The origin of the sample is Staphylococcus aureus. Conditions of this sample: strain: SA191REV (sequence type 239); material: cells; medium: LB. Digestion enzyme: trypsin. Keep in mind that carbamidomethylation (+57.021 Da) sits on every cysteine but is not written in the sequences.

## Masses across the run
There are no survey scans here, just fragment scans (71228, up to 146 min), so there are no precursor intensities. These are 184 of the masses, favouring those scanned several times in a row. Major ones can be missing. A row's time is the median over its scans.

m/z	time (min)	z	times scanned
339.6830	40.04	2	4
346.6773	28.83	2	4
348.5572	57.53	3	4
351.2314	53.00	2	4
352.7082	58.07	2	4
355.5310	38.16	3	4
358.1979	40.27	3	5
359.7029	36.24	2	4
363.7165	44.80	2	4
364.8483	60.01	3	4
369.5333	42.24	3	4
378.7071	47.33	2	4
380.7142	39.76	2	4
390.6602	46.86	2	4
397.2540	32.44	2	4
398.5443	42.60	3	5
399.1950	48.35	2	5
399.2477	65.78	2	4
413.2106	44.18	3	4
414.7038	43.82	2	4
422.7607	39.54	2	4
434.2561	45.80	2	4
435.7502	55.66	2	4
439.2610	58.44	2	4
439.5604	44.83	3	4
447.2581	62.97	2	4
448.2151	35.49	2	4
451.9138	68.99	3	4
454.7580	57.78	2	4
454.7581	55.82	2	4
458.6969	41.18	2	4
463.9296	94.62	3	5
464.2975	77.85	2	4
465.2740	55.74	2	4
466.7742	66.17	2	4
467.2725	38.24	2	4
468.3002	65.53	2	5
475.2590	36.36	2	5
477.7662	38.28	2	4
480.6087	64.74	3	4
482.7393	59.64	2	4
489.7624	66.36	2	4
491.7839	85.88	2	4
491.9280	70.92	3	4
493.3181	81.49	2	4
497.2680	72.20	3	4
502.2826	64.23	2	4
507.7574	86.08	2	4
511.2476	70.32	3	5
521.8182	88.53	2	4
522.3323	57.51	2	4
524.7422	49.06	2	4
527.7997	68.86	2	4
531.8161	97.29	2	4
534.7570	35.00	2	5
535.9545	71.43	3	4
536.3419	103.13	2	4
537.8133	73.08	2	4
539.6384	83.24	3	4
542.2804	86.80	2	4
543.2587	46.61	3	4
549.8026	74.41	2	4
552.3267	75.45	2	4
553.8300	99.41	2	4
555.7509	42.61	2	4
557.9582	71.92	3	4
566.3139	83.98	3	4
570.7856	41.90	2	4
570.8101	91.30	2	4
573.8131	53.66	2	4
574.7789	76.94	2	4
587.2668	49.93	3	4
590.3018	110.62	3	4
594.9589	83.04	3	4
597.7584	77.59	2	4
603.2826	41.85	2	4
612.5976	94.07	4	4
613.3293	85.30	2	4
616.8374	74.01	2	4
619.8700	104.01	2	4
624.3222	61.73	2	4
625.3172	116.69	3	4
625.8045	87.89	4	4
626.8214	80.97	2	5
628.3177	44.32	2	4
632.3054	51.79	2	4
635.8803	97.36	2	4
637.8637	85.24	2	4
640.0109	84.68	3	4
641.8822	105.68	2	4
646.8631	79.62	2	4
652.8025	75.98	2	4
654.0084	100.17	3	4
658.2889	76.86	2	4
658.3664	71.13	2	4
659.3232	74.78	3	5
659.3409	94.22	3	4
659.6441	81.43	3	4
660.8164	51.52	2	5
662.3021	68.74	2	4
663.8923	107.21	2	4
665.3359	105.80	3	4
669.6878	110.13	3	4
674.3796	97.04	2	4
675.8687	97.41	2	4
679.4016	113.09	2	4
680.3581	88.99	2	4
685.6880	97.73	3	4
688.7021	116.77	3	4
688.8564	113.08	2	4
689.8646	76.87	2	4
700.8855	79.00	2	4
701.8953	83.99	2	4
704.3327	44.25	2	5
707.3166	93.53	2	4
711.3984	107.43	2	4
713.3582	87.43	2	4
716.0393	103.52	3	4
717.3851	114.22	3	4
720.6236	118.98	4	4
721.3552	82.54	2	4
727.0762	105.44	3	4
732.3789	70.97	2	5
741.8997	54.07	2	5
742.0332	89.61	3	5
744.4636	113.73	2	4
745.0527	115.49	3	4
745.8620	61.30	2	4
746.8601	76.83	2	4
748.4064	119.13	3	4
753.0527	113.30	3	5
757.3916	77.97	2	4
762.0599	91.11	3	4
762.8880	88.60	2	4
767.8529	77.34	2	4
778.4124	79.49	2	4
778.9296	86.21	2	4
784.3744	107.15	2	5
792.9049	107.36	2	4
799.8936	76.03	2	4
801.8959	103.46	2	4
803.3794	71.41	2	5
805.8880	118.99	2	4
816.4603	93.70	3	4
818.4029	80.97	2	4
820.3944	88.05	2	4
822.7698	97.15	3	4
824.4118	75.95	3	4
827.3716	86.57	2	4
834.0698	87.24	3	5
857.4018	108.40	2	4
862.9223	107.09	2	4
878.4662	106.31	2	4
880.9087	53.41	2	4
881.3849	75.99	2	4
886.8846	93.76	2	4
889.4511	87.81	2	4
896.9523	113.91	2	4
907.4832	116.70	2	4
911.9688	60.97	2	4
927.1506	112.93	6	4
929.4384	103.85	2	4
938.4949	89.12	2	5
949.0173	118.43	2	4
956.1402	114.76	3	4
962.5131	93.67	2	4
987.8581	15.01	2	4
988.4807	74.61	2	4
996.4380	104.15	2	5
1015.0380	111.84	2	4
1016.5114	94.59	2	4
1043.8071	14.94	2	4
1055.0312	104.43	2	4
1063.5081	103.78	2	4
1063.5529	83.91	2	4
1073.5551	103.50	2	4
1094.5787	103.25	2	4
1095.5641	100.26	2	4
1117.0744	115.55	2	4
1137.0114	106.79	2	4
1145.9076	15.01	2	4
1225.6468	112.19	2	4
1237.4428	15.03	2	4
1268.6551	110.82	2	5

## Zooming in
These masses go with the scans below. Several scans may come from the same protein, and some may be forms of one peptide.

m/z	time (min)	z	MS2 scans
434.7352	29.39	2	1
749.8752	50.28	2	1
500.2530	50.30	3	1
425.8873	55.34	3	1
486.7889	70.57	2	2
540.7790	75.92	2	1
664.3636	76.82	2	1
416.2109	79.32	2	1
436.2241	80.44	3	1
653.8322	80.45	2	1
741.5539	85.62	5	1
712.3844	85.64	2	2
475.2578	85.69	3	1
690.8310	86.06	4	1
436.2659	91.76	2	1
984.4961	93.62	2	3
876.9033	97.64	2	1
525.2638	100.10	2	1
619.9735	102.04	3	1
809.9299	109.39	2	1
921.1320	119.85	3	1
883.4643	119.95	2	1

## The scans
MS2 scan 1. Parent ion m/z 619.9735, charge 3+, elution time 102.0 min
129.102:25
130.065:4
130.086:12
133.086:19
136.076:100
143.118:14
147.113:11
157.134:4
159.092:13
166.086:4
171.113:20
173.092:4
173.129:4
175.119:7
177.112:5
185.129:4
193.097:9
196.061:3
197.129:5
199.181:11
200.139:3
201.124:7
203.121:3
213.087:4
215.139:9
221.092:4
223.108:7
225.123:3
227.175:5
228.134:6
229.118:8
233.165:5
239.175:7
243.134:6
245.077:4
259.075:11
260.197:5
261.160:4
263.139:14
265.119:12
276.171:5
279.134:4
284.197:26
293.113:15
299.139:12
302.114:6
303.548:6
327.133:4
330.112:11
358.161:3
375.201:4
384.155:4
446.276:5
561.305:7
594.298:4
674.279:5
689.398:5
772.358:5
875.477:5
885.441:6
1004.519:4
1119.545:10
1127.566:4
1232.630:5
Putative peptide: LGYYEIDEWKDWLK, very high
What each peak is: y1-H2O = 129.102, y1-NH3 = 130.086, immonium Y = 136.076, a2 = 143.118, y1 = 147.113, immonium W = 159.092, b2 = 171.113, y2 = 260.197, int EID = 358.161, int GYY = 384.155, y3 = 446.276, y4 = 561.305, y5 = 689.398, y6 = 875.477, y7 = 1004.519, y8 = 1119.545, y9 = 1232.630

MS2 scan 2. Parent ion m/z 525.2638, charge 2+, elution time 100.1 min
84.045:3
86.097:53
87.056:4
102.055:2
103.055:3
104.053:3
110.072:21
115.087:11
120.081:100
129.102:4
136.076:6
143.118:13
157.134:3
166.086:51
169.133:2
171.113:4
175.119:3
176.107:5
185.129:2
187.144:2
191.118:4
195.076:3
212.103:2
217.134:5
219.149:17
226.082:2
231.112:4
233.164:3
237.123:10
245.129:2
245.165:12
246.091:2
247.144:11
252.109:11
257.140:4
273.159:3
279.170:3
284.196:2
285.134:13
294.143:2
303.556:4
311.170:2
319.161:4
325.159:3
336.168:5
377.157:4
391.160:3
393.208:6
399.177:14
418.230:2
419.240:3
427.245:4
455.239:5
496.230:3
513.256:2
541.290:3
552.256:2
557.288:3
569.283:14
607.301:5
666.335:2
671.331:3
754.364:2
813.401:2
Putative peptide: GIFHNPFAF, very high
What each peak is: immonium L/I = 86.097, immonium N = 87.056, immonium H = 110.072, immonium F = 120.081, a2 = 143.118, y1 = 166.086, b2 = 171.113, int NP = 212.103, int PF-CO = 217.134, y2 = 237.123, int PF = 245.129, int HN = 252.109, int FH-CO = 257.140, int FH = 285.134, b6-NH3(2+) = 325.159, int FHN = 399.177, a4 = 427.245, b4 = 455.239, int FHNP = 496.230, a5 = 541.290, b5-NH3 = 552.256, b5 = 569.283, b6 = 666.335, b7 = 813.401

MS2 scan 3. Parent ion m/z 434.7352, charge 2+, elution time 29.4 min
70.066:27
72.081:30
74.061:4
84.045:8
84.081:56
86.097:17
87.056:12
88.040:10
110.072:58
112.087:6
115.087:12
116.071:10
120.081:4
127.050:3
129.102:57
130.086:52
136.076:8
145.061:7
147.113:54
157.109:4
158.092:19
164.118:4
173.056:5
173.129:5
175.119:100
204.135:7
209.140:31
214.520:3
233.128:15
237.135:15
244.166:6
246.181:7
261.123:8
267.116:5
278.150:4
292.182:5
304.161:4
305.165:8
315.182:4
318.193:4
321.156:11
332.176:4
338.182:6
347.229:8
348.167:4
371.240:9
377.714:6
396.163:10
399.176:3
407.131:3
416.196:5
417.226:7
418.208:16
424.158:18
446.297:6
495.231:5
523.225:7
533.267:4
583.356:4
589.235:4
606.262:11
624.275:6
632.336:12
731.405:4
Putative peptide: HVVSEAAR, high
What each peak is: immonium V = 72.081, immonium E-H2O = 84.045, immonium H = 110.072, immonium R-NH3 = 112.087, y1-H2O = 157.109, y1-NH3 = 158.092, y1 = 175.119, a2 = 209.140, b2 = 237.135, b3-H2O = 318.193, y5 = 533.267, y6 = 632.336, y7 = 731.405

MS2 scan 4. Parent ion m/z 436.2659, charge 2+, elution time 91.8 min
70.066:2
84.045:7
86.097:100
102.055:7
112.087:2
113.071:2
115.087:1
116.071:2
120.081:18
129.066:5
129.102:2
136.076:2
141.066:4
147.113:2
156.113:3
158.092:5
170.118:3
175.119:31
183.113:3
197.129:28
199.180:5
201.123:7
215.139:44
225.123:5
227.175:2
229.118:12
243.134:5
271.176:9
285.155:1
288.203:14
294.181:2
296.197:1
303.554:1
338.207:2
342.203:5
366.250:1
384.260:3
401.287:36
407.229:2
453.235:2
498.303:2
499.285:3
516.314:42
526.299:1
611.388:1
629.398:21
Putative peptide: ELLDLLR, high
What each peak is: immonium E-H2O = 84.045, immonium L/I = 86.097, a1 = 102.055, immonium R-NH3 = 112.087, y1-NH3 = 158.092, y1 = 175.119, int LL-CO = 199.180, int LD-CO = 201.123, a2 = 215.139, b2-H2O = 225.123, int LL = 227.175, int LD = 229.118, b2 = 243.134, y2-NH3 = 271.176, y2 = 288.203, b3-H2O = 338.207, int LLD = 342.203, y3-NH3 = 384.260, y3 = 401.287, b4-H2O = 453.235, y4-H2O = 498.303, y4-NH3 = 499.285, y4 = 516.314, y5-H2O = 611.388, y5 = 629.398

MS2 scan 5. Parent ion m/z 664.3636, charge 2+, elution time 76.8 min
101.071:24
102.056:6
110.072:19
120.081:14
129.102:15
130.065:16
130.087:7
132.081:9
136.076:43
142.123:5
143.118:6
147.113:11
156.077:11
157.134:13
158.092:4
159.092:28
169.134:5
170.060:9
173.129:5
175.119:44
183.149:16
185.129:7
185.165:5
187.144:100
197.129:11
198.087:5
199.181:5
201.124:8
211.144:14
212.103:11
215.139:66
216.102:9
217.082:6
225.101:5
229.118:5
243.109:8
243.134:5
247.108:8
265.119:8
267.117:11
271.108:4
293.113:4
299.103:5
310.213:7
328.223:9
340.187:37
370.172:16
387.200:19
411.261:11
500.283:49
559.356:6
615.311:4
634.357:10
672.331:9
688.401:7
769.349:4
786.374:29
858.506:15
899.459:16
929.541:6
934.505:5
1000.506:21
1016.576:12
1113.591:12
Putative peptide: TLLTINGDIPDR, very high
What each peak is: y1-NH3 = 158.092, y1 = 175.119, int IP-CO = 183.149, a2 = 187.144, b2-H2O = 197.129, int DI-CO = 201.124, int IP = 211.144, b2 = 215.139, int DI = 229.118, b3-H2O = 310.213, b3 = 328.223, y3-NH3 = 370.172, y3 = 387.200, b4-H2O = 411.261, y4 = 500.283, y5 = 615.311, y6 = 672.331, y7-NH3 = 769.349, y7 = 786.374, y8 = 899.459, y9 = 1000.506, y10 = 1113.591

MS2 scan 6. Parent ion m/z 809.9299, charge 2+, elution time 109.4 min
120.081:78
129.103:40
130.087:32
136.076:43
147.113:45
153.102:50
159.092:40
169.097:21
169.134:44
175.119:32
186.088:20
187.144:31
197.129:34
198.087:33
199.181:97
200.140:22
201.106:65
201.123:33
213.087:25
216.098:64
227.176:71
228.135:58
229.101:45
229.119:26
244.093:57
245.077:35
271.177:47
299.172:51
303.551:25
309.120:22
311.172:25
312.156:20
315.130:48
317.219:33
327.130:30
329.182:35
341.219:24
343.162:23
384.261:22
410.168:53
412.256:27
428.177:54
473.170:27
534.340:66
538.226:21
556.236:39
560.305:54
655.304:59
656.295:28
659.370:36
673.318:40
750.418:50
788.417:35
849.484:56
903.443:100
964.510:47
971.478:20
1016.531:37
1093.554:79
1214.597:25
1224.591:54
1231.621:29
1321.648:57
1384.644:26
Putative peptide: ILAPMEDVTDIVFR, very high
What each peak is: immonium F = 120.081, y1 = 175.119, a2 = 199.181, b2 = 227.176, int PMED = 473.170, y4 = 534.340, y6 = 750.418, y7 = 849.484, y8 = 964.510, y9 = 1093.554, y10 = 1224.591, y11 = 1321.648

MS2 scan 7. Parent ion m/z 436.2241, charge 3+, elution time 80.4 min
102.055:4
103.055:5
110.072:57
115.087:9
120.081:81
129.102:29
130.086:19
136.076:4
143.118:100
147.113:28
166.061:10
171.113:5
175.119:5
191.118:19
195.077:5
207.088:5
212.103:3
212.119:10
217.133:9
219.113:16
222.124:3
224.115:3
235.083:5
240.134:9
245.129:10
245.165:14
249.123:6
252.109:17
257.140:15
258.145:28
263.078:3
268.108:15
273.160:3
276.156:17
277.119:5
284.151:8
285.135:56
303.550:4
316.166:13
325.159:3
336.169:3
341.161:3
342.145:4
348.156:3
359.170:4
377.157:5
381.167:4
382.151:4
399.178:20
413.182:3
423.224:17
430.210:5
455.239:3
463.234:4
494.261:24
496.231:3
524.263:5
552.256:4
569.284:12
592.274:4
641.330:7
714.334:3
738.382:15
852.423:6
Against scan 2, the neutral mass is about 257.14 Da heavier. Recurring here: that scan's b2, b4 and b5. Moved by the same mass: that scan's y1 to 423.224 (y3 here), y2 to 494.261 (y4 here).
Putative peptide: GIFHNPFAFEK, very high
What each peak is: immonium E = 102.055, immonium H = 110.072, immonium F = 120.081, y1-H2O = 129.102, y1-NH3 = 130.086, a2 = 143.118, y1 = 147.113, b2 = 171.113, int FA-CO = 191.118, int NP = 212.103, y3(2+) = 212.119, int PF-CO = 217.133, int FA = 219.113, int HN-CO = 224.115, int PF = 245.129, int FE-CO = 249.123, int HN = 252.109, int FH-CO = 257.140, y2-H2O = 258.145, y2 = 276.156, int FE = 277.119, int FH = 285.135, int PFA = 316.166, b6-NH3(2+) = 325.159, int AFE = 348.156, int NPF = 359.170, int FHN = 399.178, y3 = 423.224, int NPFA = 430.210, b4 = 455.239, int PFAF = 463.234, y4 = 494.261, int FHNP = 496.231, b5-NH3 = 552.256, b5 = 569.284, int PFAFE = 592.274, y5 = 641.330, y6 = 738.382, y7 = 852.423

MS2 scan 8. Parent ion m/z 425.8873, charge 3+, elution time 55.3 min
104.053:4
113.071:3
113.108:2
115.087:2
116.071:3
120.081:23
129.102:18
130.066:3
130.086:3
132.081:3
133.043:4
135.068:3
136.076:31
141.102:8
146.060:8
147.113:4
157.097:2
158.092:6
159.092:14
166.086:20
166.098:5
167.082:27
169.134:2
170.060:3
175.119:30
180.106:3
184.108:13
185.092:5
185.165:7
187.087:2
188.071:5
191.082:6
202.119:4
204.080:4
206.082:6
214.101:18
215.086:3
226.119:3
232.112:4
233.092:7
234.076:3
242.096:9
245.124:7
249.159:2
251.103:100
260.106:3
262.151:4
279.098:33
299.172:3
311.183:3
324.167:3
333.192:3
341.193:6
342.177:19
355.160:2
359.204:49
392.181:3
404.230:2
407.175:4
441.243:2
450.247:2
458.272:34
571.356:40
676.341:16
Putative peptide: IWGDKPEQFR, high
What each peak is: immonium F = 120.081, y1-NH3 = 158.092, immonium W = 159.092, y1 = 175.119, y3 = 450.247, y5 = 676.341
Likely co-fragmented peptide: DYLVPSR (2+, m/z 425.23): y2 = 262.151, b2 = 279.098, y3 = 359.204, b3 = 392.181, y4 = 458.272, y5 = 571.356

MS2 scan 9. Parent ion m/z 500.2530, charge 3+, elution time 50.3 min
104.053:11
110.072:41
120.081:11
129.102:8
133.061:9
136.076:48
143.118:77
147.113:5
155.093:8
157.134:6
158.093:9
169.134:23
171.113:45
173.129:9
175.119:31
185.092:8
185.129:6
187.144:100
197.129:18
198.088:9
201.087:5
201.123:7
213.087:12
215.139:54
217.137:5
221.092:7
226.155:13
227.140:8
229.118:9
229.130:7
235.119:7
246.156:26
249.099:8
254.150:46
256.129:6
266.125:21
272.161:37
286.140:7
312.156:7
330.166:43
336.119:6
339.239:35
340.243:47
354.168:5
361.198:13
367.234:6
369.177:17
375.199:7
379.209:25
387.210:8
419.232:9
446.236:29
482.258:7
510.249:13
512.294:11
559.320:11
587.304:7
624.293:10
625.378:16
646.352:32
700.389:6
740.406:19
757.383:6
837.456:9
Putative peptide: HQLMNTQSIAEAR, very high
What each peak is: immonium M = 104.053, immonium H = 110.072, y1-NH3 = 158.093, y1 = 175.119, y2-NH3 = 229.130, y2 = 246.156, b2-NH3 = 249.099, int SIA-H2O = 254.150, b2 = 266.125, int SIA = 272.161, b6-H2O(2+) = 354.168, b3-H2O = 361.198, y3 = 375.199, b3 = 379.209, y4 = 446.236, a4 = 482.258, b4 = 510.249, y5 = 559.320, b5 = 624.293, y6 = 646.352, y7-NH3 = 757.383
Likely co-fragmented peptide: YPDLTVHR (2+, m/z 500.76): y4 = 512.294, y5 = 625.378, y6 = 740.406, y7 = 837.456

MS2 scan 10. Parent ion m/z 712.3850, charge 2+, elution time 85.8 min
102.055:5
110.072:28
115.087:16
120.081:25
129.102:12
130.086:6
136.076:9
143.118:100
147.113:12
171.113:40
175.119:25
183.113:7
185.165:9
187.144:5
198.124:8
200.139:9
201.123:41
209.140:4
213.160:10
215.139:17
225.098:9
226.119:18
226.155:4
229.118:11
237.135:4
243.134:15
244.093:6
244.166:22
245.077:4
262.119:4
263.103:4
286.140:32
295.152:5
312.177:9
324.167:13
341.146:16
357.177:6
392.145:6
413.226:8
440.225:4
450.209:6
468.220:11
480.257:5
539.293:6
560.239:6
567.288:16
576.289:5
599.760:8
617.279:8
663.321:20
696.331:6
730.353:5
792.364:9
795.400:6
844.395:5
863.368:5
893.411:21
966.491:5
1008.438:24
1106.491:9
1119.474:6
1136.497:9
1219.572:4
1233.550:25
Putative peptide: VDAHWELIEAIK, low or TVFVM[+15.9949]QLQSNLK, very low
Another sequence also explains some of the peaks.
What each peak is under the best match: immonium E = 102.055, immonium H = 110.072, y1-H2O = 129.102, y1-NH3 = 130.086, y1 = 147.113, b3 = 286.140
Likely co-fragmented peptide: GLDISGVSHVYNFDIPQDTESYTHR (4+, m/z 713.34): b2 = 171.113, y1 = 175.119, y2 = 312.177, y3 = 413.226, y4 = 576.289, y5 = 663.321, y6 = 792.364, y7 = 893.411, y8 = 1008.438, y9 = 1136.497, y10 = 1233.550

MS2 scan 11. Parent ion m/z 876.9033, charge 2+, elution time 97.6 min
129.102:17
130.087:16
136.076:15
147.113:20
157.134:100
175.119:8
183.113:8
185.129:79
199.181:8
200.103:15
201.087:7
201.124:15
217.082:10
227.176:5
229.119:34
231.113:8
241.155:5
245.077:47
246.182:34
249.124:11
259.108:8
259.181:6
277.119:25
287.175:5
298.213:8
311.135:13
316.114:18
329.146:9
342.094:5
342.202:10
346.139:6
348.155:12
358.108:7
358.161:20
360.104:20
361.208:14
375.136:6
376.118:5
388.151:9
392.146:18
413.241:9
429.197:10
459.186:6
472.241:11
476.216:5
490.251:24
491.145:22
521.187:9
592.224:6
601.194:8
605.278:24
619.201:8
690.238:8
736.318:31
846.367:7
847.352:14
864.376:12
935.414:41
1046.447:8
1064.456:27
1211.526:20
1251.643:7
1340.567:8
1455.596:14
Putative peptide: ALLDEFEAQMDEDVK, very high
What each peak is: y1-H2O = 129.102, y1-NH3 = 130.087, y1 = 147.113, a2 = 157.134, b2 = 185.129, int LL-CO = 199.181, int AQ = 200.103, int EA = 201.087, int LD-CO = 201.124, int DE-CO = 217.082, int LL = 227.176, int LD = 229.119, int DE = 245.077, y2 = 246.182, int EF-CO = 249.124, int EF-H2O = 259.108, int EF = 277.119, b3 = 298.213, int EAQ-H2O = 311.135, int EAQ = 329.146, int DED-H2O = 342.094, int LLD = 342.202, int FEA = 348.155, int MDE-H2O = 358.108, int LDE = 358.161, int DED = 360.104, y3 = 361.208, int QMD = 375.136, int MDE = 376.118, int DEF = 392.146, b4 = 413.241, y4-H2O = 472.241, int FEAQ = 476.216, y4 = 490.251, int MDED = 491.145, int DEFE = 521.187, y5 = 605.278, y6 = 736.318, y7-H2O = 846.367, y7-NH3 = 847.352, y7 = 864.376, y8 = 935.414, y9-H2O = 1046.447, y9 = 1064.456, y10 = 1211.526, y11 = 1340.567, y12 = 1455.596

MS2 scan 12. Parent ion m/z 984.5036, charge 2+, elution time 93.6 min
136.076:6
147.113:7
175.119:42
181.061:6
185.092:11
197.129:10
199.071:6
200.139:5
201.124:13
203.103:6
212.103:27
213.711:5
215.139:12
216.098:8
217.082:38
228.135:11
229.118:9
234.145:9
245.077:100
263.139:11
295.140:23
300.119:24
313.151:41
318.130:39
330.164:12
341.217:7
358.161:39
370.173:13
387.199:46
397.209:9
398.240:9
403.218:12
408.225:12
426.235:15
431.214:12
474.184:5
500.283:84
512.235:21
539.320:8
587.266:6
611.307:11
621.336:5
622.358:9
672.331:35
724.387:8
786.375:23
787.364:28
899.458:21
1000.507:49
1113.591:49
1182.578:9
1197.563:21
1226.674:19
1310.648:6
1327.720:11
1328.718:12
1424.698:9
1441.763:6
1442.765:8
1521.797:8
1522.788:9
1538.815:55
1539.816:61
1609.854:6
Putative peptide: DEIAPNTLLTINGDIPDR at M+1, high
What each peak is: y1 = 175.119, int TL-H2O = 197.129, int IN-CO = 200.139, int DI-CO = 201.124, int PN = 212.103, int TL = 215.139, int NT = 216.098, a2 = 217.082, int IN = 228.135, int DI = 229.118, b2 = 245.077, int PNT-H2O = 295.140, int PNT = 313.151, a3 = 330.164, b3 = 358.161, y3-NH3 = 370.173, y3 = 387.199, int PNTL = 426.235, y4 = 500.283, int PNTLL = 539.320, y6 = 672.331, y7 = 786.375, y8 = 899.458, y9 = 1000.507, y10 = 1113.591, y11 = 1226.674, y12 = 1327.720, y12 iso1 = 1328.718, y13 = 1441.763, y13 iso1 = 1442.765, y14-NH3 = 1521.797, y14-NH3 iso1 = 1522.788, y14 = 1538.815, y14 iso1 = 1539.816, y15 = 1609.854

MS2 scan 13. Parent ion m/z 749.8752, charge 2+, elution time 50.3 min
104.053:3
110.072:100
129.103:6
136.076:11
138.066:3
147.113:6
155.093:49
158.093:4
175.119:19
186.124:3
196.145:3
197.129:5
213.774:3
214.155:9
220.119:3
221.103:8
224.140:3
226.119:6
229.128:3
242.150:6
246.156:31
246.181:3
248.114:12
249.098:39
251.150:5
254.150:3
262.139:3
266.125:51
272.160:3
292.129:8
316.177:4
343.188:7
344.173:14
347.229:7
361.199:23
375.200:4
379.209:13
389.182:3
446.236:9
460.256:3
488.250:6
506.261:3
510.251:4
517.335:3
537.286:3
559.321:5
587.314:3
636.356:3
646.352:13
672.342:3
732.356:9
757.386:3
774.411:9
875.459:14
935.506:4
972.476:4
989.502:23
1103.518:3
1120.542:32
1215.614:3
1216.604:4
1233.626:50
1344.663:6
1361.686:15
The same neutral mass as scan 9, at another charge and at about the same time. Shared peaks include that scan's b3, b4, y1, y2, y3, y4, y5 and y6.
Putative peptide: HQLMNTQSIAEAR, very high
What each peak is: immonium M = 104.053, immonium H = 110.072, y1-NH3 = 158.093, y1 = 175.119, int QL-CO = 214.155, y2-NH3 = 229.128, int QL = 242.150, y2 = 246.156, b2-H2O = 248.114, b2-NH3 = 249.098, int SIA-H2O = 254.150, b2 = 266.125, int SIA = 272.160, b3-H2O = 361.199, y3 = 375.200, b3 = 379.209, y4 = 446.236, b4 = 510.251, y5 = 559.321, y6 = 646.352, y12-H2O(2+) = 672.342, y7-NH3 = 757.386, y7 = 774.411, y8 = 875.459, y9-NH3 = 972.476, y9 = 989.502, y10-NH3 = 1103.518, y10 = 1120.542, y11-H2O = 1215.614, y11-NH3 = 1216.604, y11 = 1233.626, y12-NH3 = 1344.663, y12 = 1361.686

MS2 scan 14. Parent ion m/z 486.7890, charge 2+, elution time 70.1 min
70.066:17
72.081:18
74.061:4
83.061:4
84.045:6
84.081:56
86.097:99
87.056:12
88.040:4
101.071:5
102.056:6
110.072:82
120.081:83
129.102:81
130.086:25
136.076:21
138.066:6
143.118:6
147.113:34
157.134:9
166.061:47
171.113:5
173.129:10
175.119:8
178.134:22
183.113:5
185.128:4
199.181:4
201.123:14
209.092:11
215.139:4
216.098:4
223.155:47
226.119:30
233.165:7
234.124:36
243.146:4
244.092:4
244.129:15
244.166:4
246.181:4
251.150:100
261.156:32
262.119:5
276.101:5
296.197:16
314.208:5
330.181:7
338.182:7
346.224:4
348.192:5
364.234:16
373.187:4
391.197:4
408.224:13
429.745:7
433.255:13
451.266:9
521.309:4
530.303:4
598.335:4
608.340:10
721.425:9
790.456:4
Putative peptide: LHLSLFNK at M+1, very high
What each peak is: immonium K-NH3 = 84.081, immonium L/I = 86.097, immonium N = 87.056, immonium H = 110.072, immonium F = 120.081, y1-H2O = 129.102, y1-NH3 = 130.086, y1 = 147.113, int LS-CO = 173.129, int LS-H2O = 183.113, int LS = 201.123, a2 = 223.155, int FN-CO = 234.124, y2-H2O = 243.146, y2-NH3 = 244.129, b2 = 251.150, y2 = 261.156, int FN = 262.119, int LSL-H2O = 296.197, int LSL = 314.208, int SLF-H2O = 330.181, int HLS = 338.182, b3-H2O = 346.224, int SLF = 348.192, b3 = 364.234, y3-NH3 = 391.197, y3 = 408.224, y7(2+) = 429.745, b4-H2O = 433.255, b4 = 451.266, y4 = 521.309, y5 = 608.340, y6 = 721.425

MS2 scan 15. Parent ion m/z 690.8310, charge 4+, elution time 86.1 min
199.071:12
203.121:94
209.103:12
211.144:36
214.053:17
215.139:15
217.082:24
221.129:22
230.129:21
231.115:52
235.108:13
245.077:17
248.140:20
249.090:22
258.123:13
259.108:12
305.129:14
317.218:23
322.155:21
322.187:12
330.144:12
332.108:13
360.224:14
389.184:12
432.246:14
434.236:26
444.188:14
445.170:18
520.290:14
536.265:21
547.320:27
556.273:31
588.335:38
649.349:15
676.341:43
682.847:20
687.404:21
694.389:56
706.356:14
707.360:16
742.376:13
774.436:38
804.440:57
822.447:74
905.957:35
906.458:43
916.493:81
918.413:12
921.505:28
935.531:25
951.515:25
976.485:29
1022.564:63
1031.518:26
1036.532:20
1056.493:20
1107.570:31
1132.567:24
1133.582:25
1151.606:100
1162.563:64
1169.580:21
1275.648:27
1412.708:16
Putative peptide: LTFSEDEQPMVAHIWGDKPEQFR, high
What each peak is: b2 = 215.139, y2 = 322.187, y5 = 676.341, y12(2+) = 742.376, y6 = 804.440, y15(2+) = 905.957, y15(2+) iso1 = 906.458, y8 = 976.485, y9 = 1162.563, y10 = 1275.648, y11 = 1412.708
Likely co-fragmented peptide: TM[+15.9949]TDPIADMLTR (2+, m/z 690.83): b2 = 249.090, y4 = 520.290, y6 = 706.356, y8 = 916.493, y9 = 1031.518, y10 = 1132.567

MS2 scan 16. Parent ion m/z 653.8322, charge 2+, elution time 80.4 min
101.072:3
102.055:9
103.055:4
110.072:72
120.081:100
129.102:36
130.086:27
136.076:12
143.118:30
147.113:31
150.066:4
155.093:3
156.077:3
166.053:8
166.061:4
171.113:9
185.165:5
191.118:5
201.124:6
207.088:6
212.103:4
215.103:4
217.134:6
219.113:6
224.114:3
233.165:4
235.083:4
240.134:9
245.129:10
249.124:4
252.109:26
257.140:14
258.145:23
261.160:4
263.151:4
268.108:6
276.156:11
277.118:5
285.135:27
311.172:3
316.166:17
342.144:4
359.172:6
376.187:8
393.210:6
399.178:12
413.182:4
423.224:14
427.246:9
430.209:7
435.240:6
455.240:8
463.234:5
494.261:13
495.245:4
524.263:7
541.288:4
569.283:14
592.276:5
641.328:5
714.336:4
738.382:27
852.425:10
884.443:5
Same neutral mass as scan 7, at another charge and at about the same time. Shared peaks include scan 7's b5, y1, y2, y3, y4, y5, y6 and y7.
Putative peptide: GIFHNPFAFEK, very high
What each peak is: immonium E = 102.055, immonium H = 110.072, immonium F = 120.081, y1-H2O = 129.102, y1-NH3 = 130.086, a2 = 143.118, y1 = 147.113, b2 = 171.113, int FA-CO = 191.118, int NP = 212.103, int PF-CO = 217.134, int FA = 219.113, int HN-CO = 224.114, int IF-CO = 233.165, int PF = 245.129, int FE-CO = 249.124, int HN = 252.109, int FH-CO = 257.140, y2-H2O = 258.145, int IF = 261.160, y2 = 276.156, int FE = 277.118, int FH = 285.135, int PFA = 316.166, int NPF = 359.172, int FHN = 399.178, y3 = 423.224, a4 = 427.246, int NPFA = 430.209, b4 = 455.240, int PFAF = 463.234, y4 = 494.261, y8(2+) = 495.245, a5 = 541.288, b5 = 569.283, int PFAFE = 592.276, y5 = 641.328, y6 = 738.382, y7 = 852.425, b8 = 884.443

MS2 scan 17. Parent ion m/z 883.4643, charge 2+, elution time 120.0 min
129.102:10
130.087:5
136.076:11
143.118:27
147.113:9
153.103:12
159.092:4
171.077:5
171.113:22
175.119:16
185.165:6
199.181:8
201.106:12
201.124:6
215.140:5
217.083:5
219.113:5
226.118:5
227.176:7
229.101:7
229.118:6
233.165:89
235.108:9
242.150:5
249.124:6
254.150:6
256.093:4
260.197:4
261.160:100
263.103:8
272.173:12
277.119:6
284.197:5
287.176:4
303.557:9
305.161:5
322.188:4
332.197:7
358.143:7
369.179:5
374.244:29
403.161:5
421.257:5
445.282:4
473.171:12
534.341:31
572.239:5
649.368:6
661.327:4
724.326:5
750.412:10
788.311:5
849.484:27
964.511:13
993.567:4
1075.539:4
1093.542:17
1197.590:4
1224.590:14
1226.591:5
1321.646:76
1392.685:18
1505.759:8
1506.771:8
Compared with scan 6, this peptide measures about 147.07 Da heavier. Shared peaks include scan 6's y1, y4, y6, y7, y8, y10 and y11. Shifted by that mass: scan 6's b2 to 374.244 (b3 here).
Putative peptide: FILAPMEDVTDIVFR, very high
What each peak is: y1 = 175.119, int IL-CO = 199.181, int PM-CO = 201.106, int VT = 201.124, int TD = 217.083, int IL = 227.176, int PM = 229.101, int DI = 229.118, a2 = 233.165, b2 = 261.160, y2-NH3 = 305.161, y2 = 322.188, int PME = 358.143, b3 = 374.244, y3 = 421.257, b4 = 445.282, int PMED = 473.171, y4 = 534.341, int PMEDV = 572.239, y5 = 649.368, y11(2+) = 661.327, y6 = 750.412, y7 = 849.484, y8 = 964.511, y9-H2O = 1075.539, y10 = 1224.590, y11 = 1321.646, y12 = 1392.685, y13 = 1505.759, y13 iso1 = 1506.771

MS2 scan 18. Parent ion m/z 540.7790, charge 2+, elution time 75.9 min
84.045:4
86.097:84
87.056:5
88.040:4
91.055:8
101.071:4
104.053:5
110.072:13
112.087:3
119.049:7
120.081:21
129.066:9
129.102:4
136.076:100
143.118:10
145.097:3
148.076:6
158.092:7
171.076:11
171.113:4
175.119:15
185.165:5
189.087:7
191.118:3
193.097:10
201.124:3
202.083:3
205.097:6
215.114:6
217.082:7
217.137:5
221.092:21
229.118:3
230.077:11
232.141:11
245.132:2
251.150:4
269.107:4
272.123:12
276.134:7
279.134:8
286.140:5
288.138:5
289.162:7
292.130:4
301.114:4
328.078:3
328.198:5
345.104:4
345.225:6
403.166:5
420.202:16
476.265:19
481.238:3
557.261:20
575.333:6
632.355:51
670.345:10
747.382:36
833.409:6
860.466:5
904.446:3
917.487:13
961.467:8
Putative peptide: YGIDGVMIGR, very high
What each peak is: immonium L/I = 86.097, immonium D = 88.040, immonium M = 104.053, immonium R-NH3 = 112.087, immonium Y = 136.076, int GI-CO = 143.118, y1-NH3 = 158.092, int GI = 171.113, y1 = 175.119, a2 = 193.097, int ID-CO = 201.124, y2-NH3 = 215.114, int MI-CO = 217.137, b2 = 221.092, int ID = 229.118, y2 = 232.141, int MI = 245.132, int DGV = 272.123, int GID = 286.140, int GVM = 288.138, y3-NH3 = 328.198, y3 = 345.225, int DGVM = 403.166, y4 = 476.265, y5 = 575.333, y6 = 632.355, y7 = 747.382, y8 = 860.466, y9 = 917.487

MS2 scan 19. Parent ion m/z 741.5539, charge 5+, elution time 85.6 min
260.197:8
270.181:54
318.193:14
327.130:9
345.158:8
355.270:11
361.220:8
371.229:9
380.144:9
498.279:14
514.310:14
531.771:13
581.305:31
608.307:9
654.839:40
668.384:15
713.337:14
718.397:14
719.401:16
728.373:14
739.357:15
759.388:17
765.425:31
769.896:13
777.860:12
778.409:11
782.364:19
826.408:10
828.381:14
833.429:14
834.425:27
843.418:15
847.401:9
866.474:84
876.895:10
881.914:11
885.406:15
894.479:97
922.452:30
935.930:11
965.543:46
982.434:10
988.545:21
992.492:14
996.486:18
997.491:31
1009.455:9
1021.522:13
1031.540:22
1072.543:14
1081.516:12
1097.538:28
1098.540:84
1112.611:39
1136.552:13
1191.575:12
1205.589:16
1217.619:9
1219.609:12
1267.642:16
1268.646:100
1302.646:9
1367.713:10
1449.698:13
Putative peptide: HVVSEAARPDVFFTEFTNTESFCHPEGIHSVR at M+1, very high
What each peak is: b3-H2O = 318.193, y3 = 361.220, y4 = 498.279, b10(2+) = 531.771, b11(2+) = 581.305, b12(2+) = 654.839, y6 = 668.384, y12(2+) = 713.337, b13(2+) = 728.373, b14-H2O(2+) = 769.896, y13(2+) = 777.860, y14(2+) = 828.381, b8-NH3 = 833.429, b8-NH3 iso1 = 834.425, b15(2+) = 843.418, y15-NH3(2+) = 876.895, y15(2+) = 885.406, y8 = 894.479, y16(2+) = 935.930, y17(2+) = 1009.455, y9 = 1031.540, y10 = 1191.575

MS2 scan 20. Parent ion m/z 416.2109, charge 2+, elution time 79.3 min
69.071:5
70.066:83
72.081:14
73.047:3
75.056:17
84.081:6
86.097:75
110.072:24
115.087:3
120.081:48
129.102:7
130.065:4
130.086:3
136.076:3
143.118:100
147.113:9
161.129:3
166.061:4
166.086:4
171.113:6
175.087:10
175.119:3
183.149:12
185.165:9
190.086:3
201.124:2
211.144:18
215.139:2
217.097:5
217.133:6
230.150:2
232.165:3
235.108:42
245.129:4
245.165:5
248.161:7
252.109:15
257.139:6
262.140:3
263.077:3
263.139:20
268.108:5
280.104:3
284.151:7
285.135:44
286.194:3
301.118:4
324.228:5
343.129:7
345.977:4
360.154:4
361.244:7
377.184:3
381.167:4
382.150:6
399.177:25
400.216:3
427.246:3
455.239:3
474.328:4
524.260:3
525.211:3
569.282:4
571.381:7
Putative peptide: unassigned

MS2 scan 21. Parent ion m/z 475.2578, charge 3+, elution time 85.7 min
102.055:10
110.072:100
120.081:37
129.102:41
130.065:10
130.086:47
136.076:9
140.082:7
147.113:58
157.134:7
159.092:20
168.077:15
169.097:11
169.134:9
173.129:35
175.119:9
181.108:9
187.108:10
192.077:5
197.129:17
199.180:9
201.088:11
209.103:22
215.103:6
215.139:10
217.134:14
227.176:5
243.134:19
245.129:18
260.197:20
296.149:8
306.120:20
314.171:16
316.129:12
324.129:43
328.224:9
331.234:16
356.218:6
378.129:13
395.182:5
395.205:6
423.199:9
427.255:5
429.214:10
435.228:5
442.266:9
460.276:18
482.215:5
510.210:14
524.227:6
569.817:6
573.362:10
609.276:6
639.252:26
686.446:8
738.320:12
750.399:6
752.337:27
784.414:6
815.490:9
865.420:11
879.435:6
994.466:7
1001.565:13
Putative peptide: VDAHWELIEAIK, very high
What each peak is: immonium E = 102.055, immonium H = 110.072, y1-H2O = 129.102, y1-NH3 = 130.086, y1 = 147.113, immonium W = 159.092, a2 = 187.108, b2 = 215.103, y2 = 260.197, int IEA = 314.171, int DAH = 324.129, y3 = 331.234, int ELI = 356.218, int AHW = 395.182, a4 = 395.205, b4 = 423.199, int LIEA = 427.255, int WEL = 429.214, y4-H2O = 442.266, y4 = 460.276, int DAHW = 510.210, int AHWE = 524.227, y9(2+) = 569.817, y5 = 573.362, b5 = 609.276, y6 = 686.446, b6 = 738.320, y7 = 815.490, y8 = 1001.565

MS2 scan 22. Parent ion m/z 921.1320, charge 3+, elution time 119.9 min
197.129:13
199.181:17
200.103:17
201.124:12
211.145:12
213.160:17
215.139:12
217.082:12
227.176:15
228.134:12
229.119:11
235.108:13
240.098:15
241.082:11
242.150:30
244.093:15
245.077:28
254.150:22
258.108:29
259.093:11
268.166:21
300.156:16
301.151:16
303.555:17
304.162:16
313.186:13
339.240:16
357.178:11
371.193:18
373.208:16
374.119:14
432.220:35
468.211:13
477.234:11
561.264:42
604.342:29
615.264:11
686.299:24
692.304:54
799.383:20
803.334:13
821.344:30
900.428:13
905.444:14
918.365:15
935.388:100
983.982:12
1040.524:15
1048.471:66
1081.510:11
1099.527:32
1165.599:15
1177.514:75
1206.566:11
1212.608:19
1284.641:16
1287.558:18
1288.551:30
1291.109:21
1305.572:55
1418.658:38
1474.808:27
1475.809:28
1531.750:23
Putative peptide: not identified

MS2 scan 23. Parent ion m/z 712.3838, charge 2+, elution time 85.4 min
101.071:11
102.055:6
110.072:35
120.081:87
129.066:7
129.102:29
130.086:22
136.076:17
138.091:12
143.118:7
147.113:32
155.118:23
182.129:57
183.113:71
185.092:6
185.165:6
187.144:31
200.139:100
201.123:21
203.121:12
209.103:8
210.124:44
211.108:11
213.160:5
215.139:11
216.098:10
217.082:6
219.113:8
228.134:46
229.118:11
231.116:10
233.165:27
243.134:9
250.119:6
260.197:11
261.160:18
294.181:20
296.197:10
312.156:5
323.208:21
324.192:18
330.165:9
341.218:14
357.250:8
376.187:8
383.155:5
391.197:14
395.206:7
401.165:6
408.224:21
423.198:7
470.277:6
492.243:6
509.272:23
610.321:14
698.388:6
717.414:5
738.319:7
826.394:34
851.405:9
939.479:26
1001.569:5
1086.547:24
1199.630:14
Same neutral mass as scan 21, in a different charge state and at about the same time. Shared peaks include scan 21's b4, b6, y1, y2 and y8.
Putative peptide: VDAHWELIEAIK, high
What each peak is: immonium E = 102.055, immonium H = 110.072, y1-H2O = 129.102, y1-NH3 = 130.086, y1 = 147.113, y2 = 260.197, a4 = 395.206, b4 = 423.198, b6 = 738.319, b7 = 851.405, y8 = 1001.569

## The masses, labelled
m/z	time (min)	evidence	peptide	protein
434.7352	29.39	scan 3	HVVSEAAR	dus
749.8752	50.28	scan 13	HQLMNTQSIAEAR	dus
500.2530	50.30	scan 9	HQLMNTQSIAEAR	dus
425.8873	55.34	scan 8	IWGDKPEQFR	dus
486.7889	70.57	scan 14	LHLSLFNK at M+1	dus
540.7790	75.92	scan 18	YGIDGVMIGR	dus
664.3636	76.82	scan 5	TLLTINGDIPDR	dus
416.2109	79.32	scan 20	unknown	-
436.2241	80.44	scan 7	GIFHNPFAFEK	dus
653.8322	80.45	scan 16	GIFHNPFAFEK	dus
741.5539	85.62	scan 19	HVVSEAARPDVFFTEFTNTESFCHPEGIHSVR at M+1	dus
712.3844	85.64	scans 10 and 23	VDAHWELIEAIK	dus
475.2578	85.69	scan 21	VDAHWELIEAIK	dus
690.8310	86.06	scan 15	LTFSEDEQPMVAHIWGDKPEQFR	a variant or close relative of dus
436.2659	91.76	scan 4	ELLDLLR	dus
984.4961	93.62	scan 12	DEIAPNTLLTINGDIPDR at M+1	dus
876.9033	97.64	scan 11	ALLDEFEAQMDEDVK	dus
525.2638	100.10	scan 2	GIFHNPFAF	dus
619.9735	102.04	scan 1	LGYYEIDEWKDWLK	dus
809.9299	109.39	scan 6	ILAPMEDVTDIVFR	dus
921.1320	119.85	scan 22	unknown	-
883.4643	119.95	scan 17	FILAPMEDVTDIVFR	dus

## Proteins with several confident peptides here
- Scans 1, 2, 3, 4, 5, 6, 7, 8, 9, 11, 12, 13, 14, 15, 16, 17, 18, 19, 21 and 23: 17 peptides of Probable tRNA-dihydrouridine synthase (dus, P67716) or of its close relatives. Scan 10 may belong here too.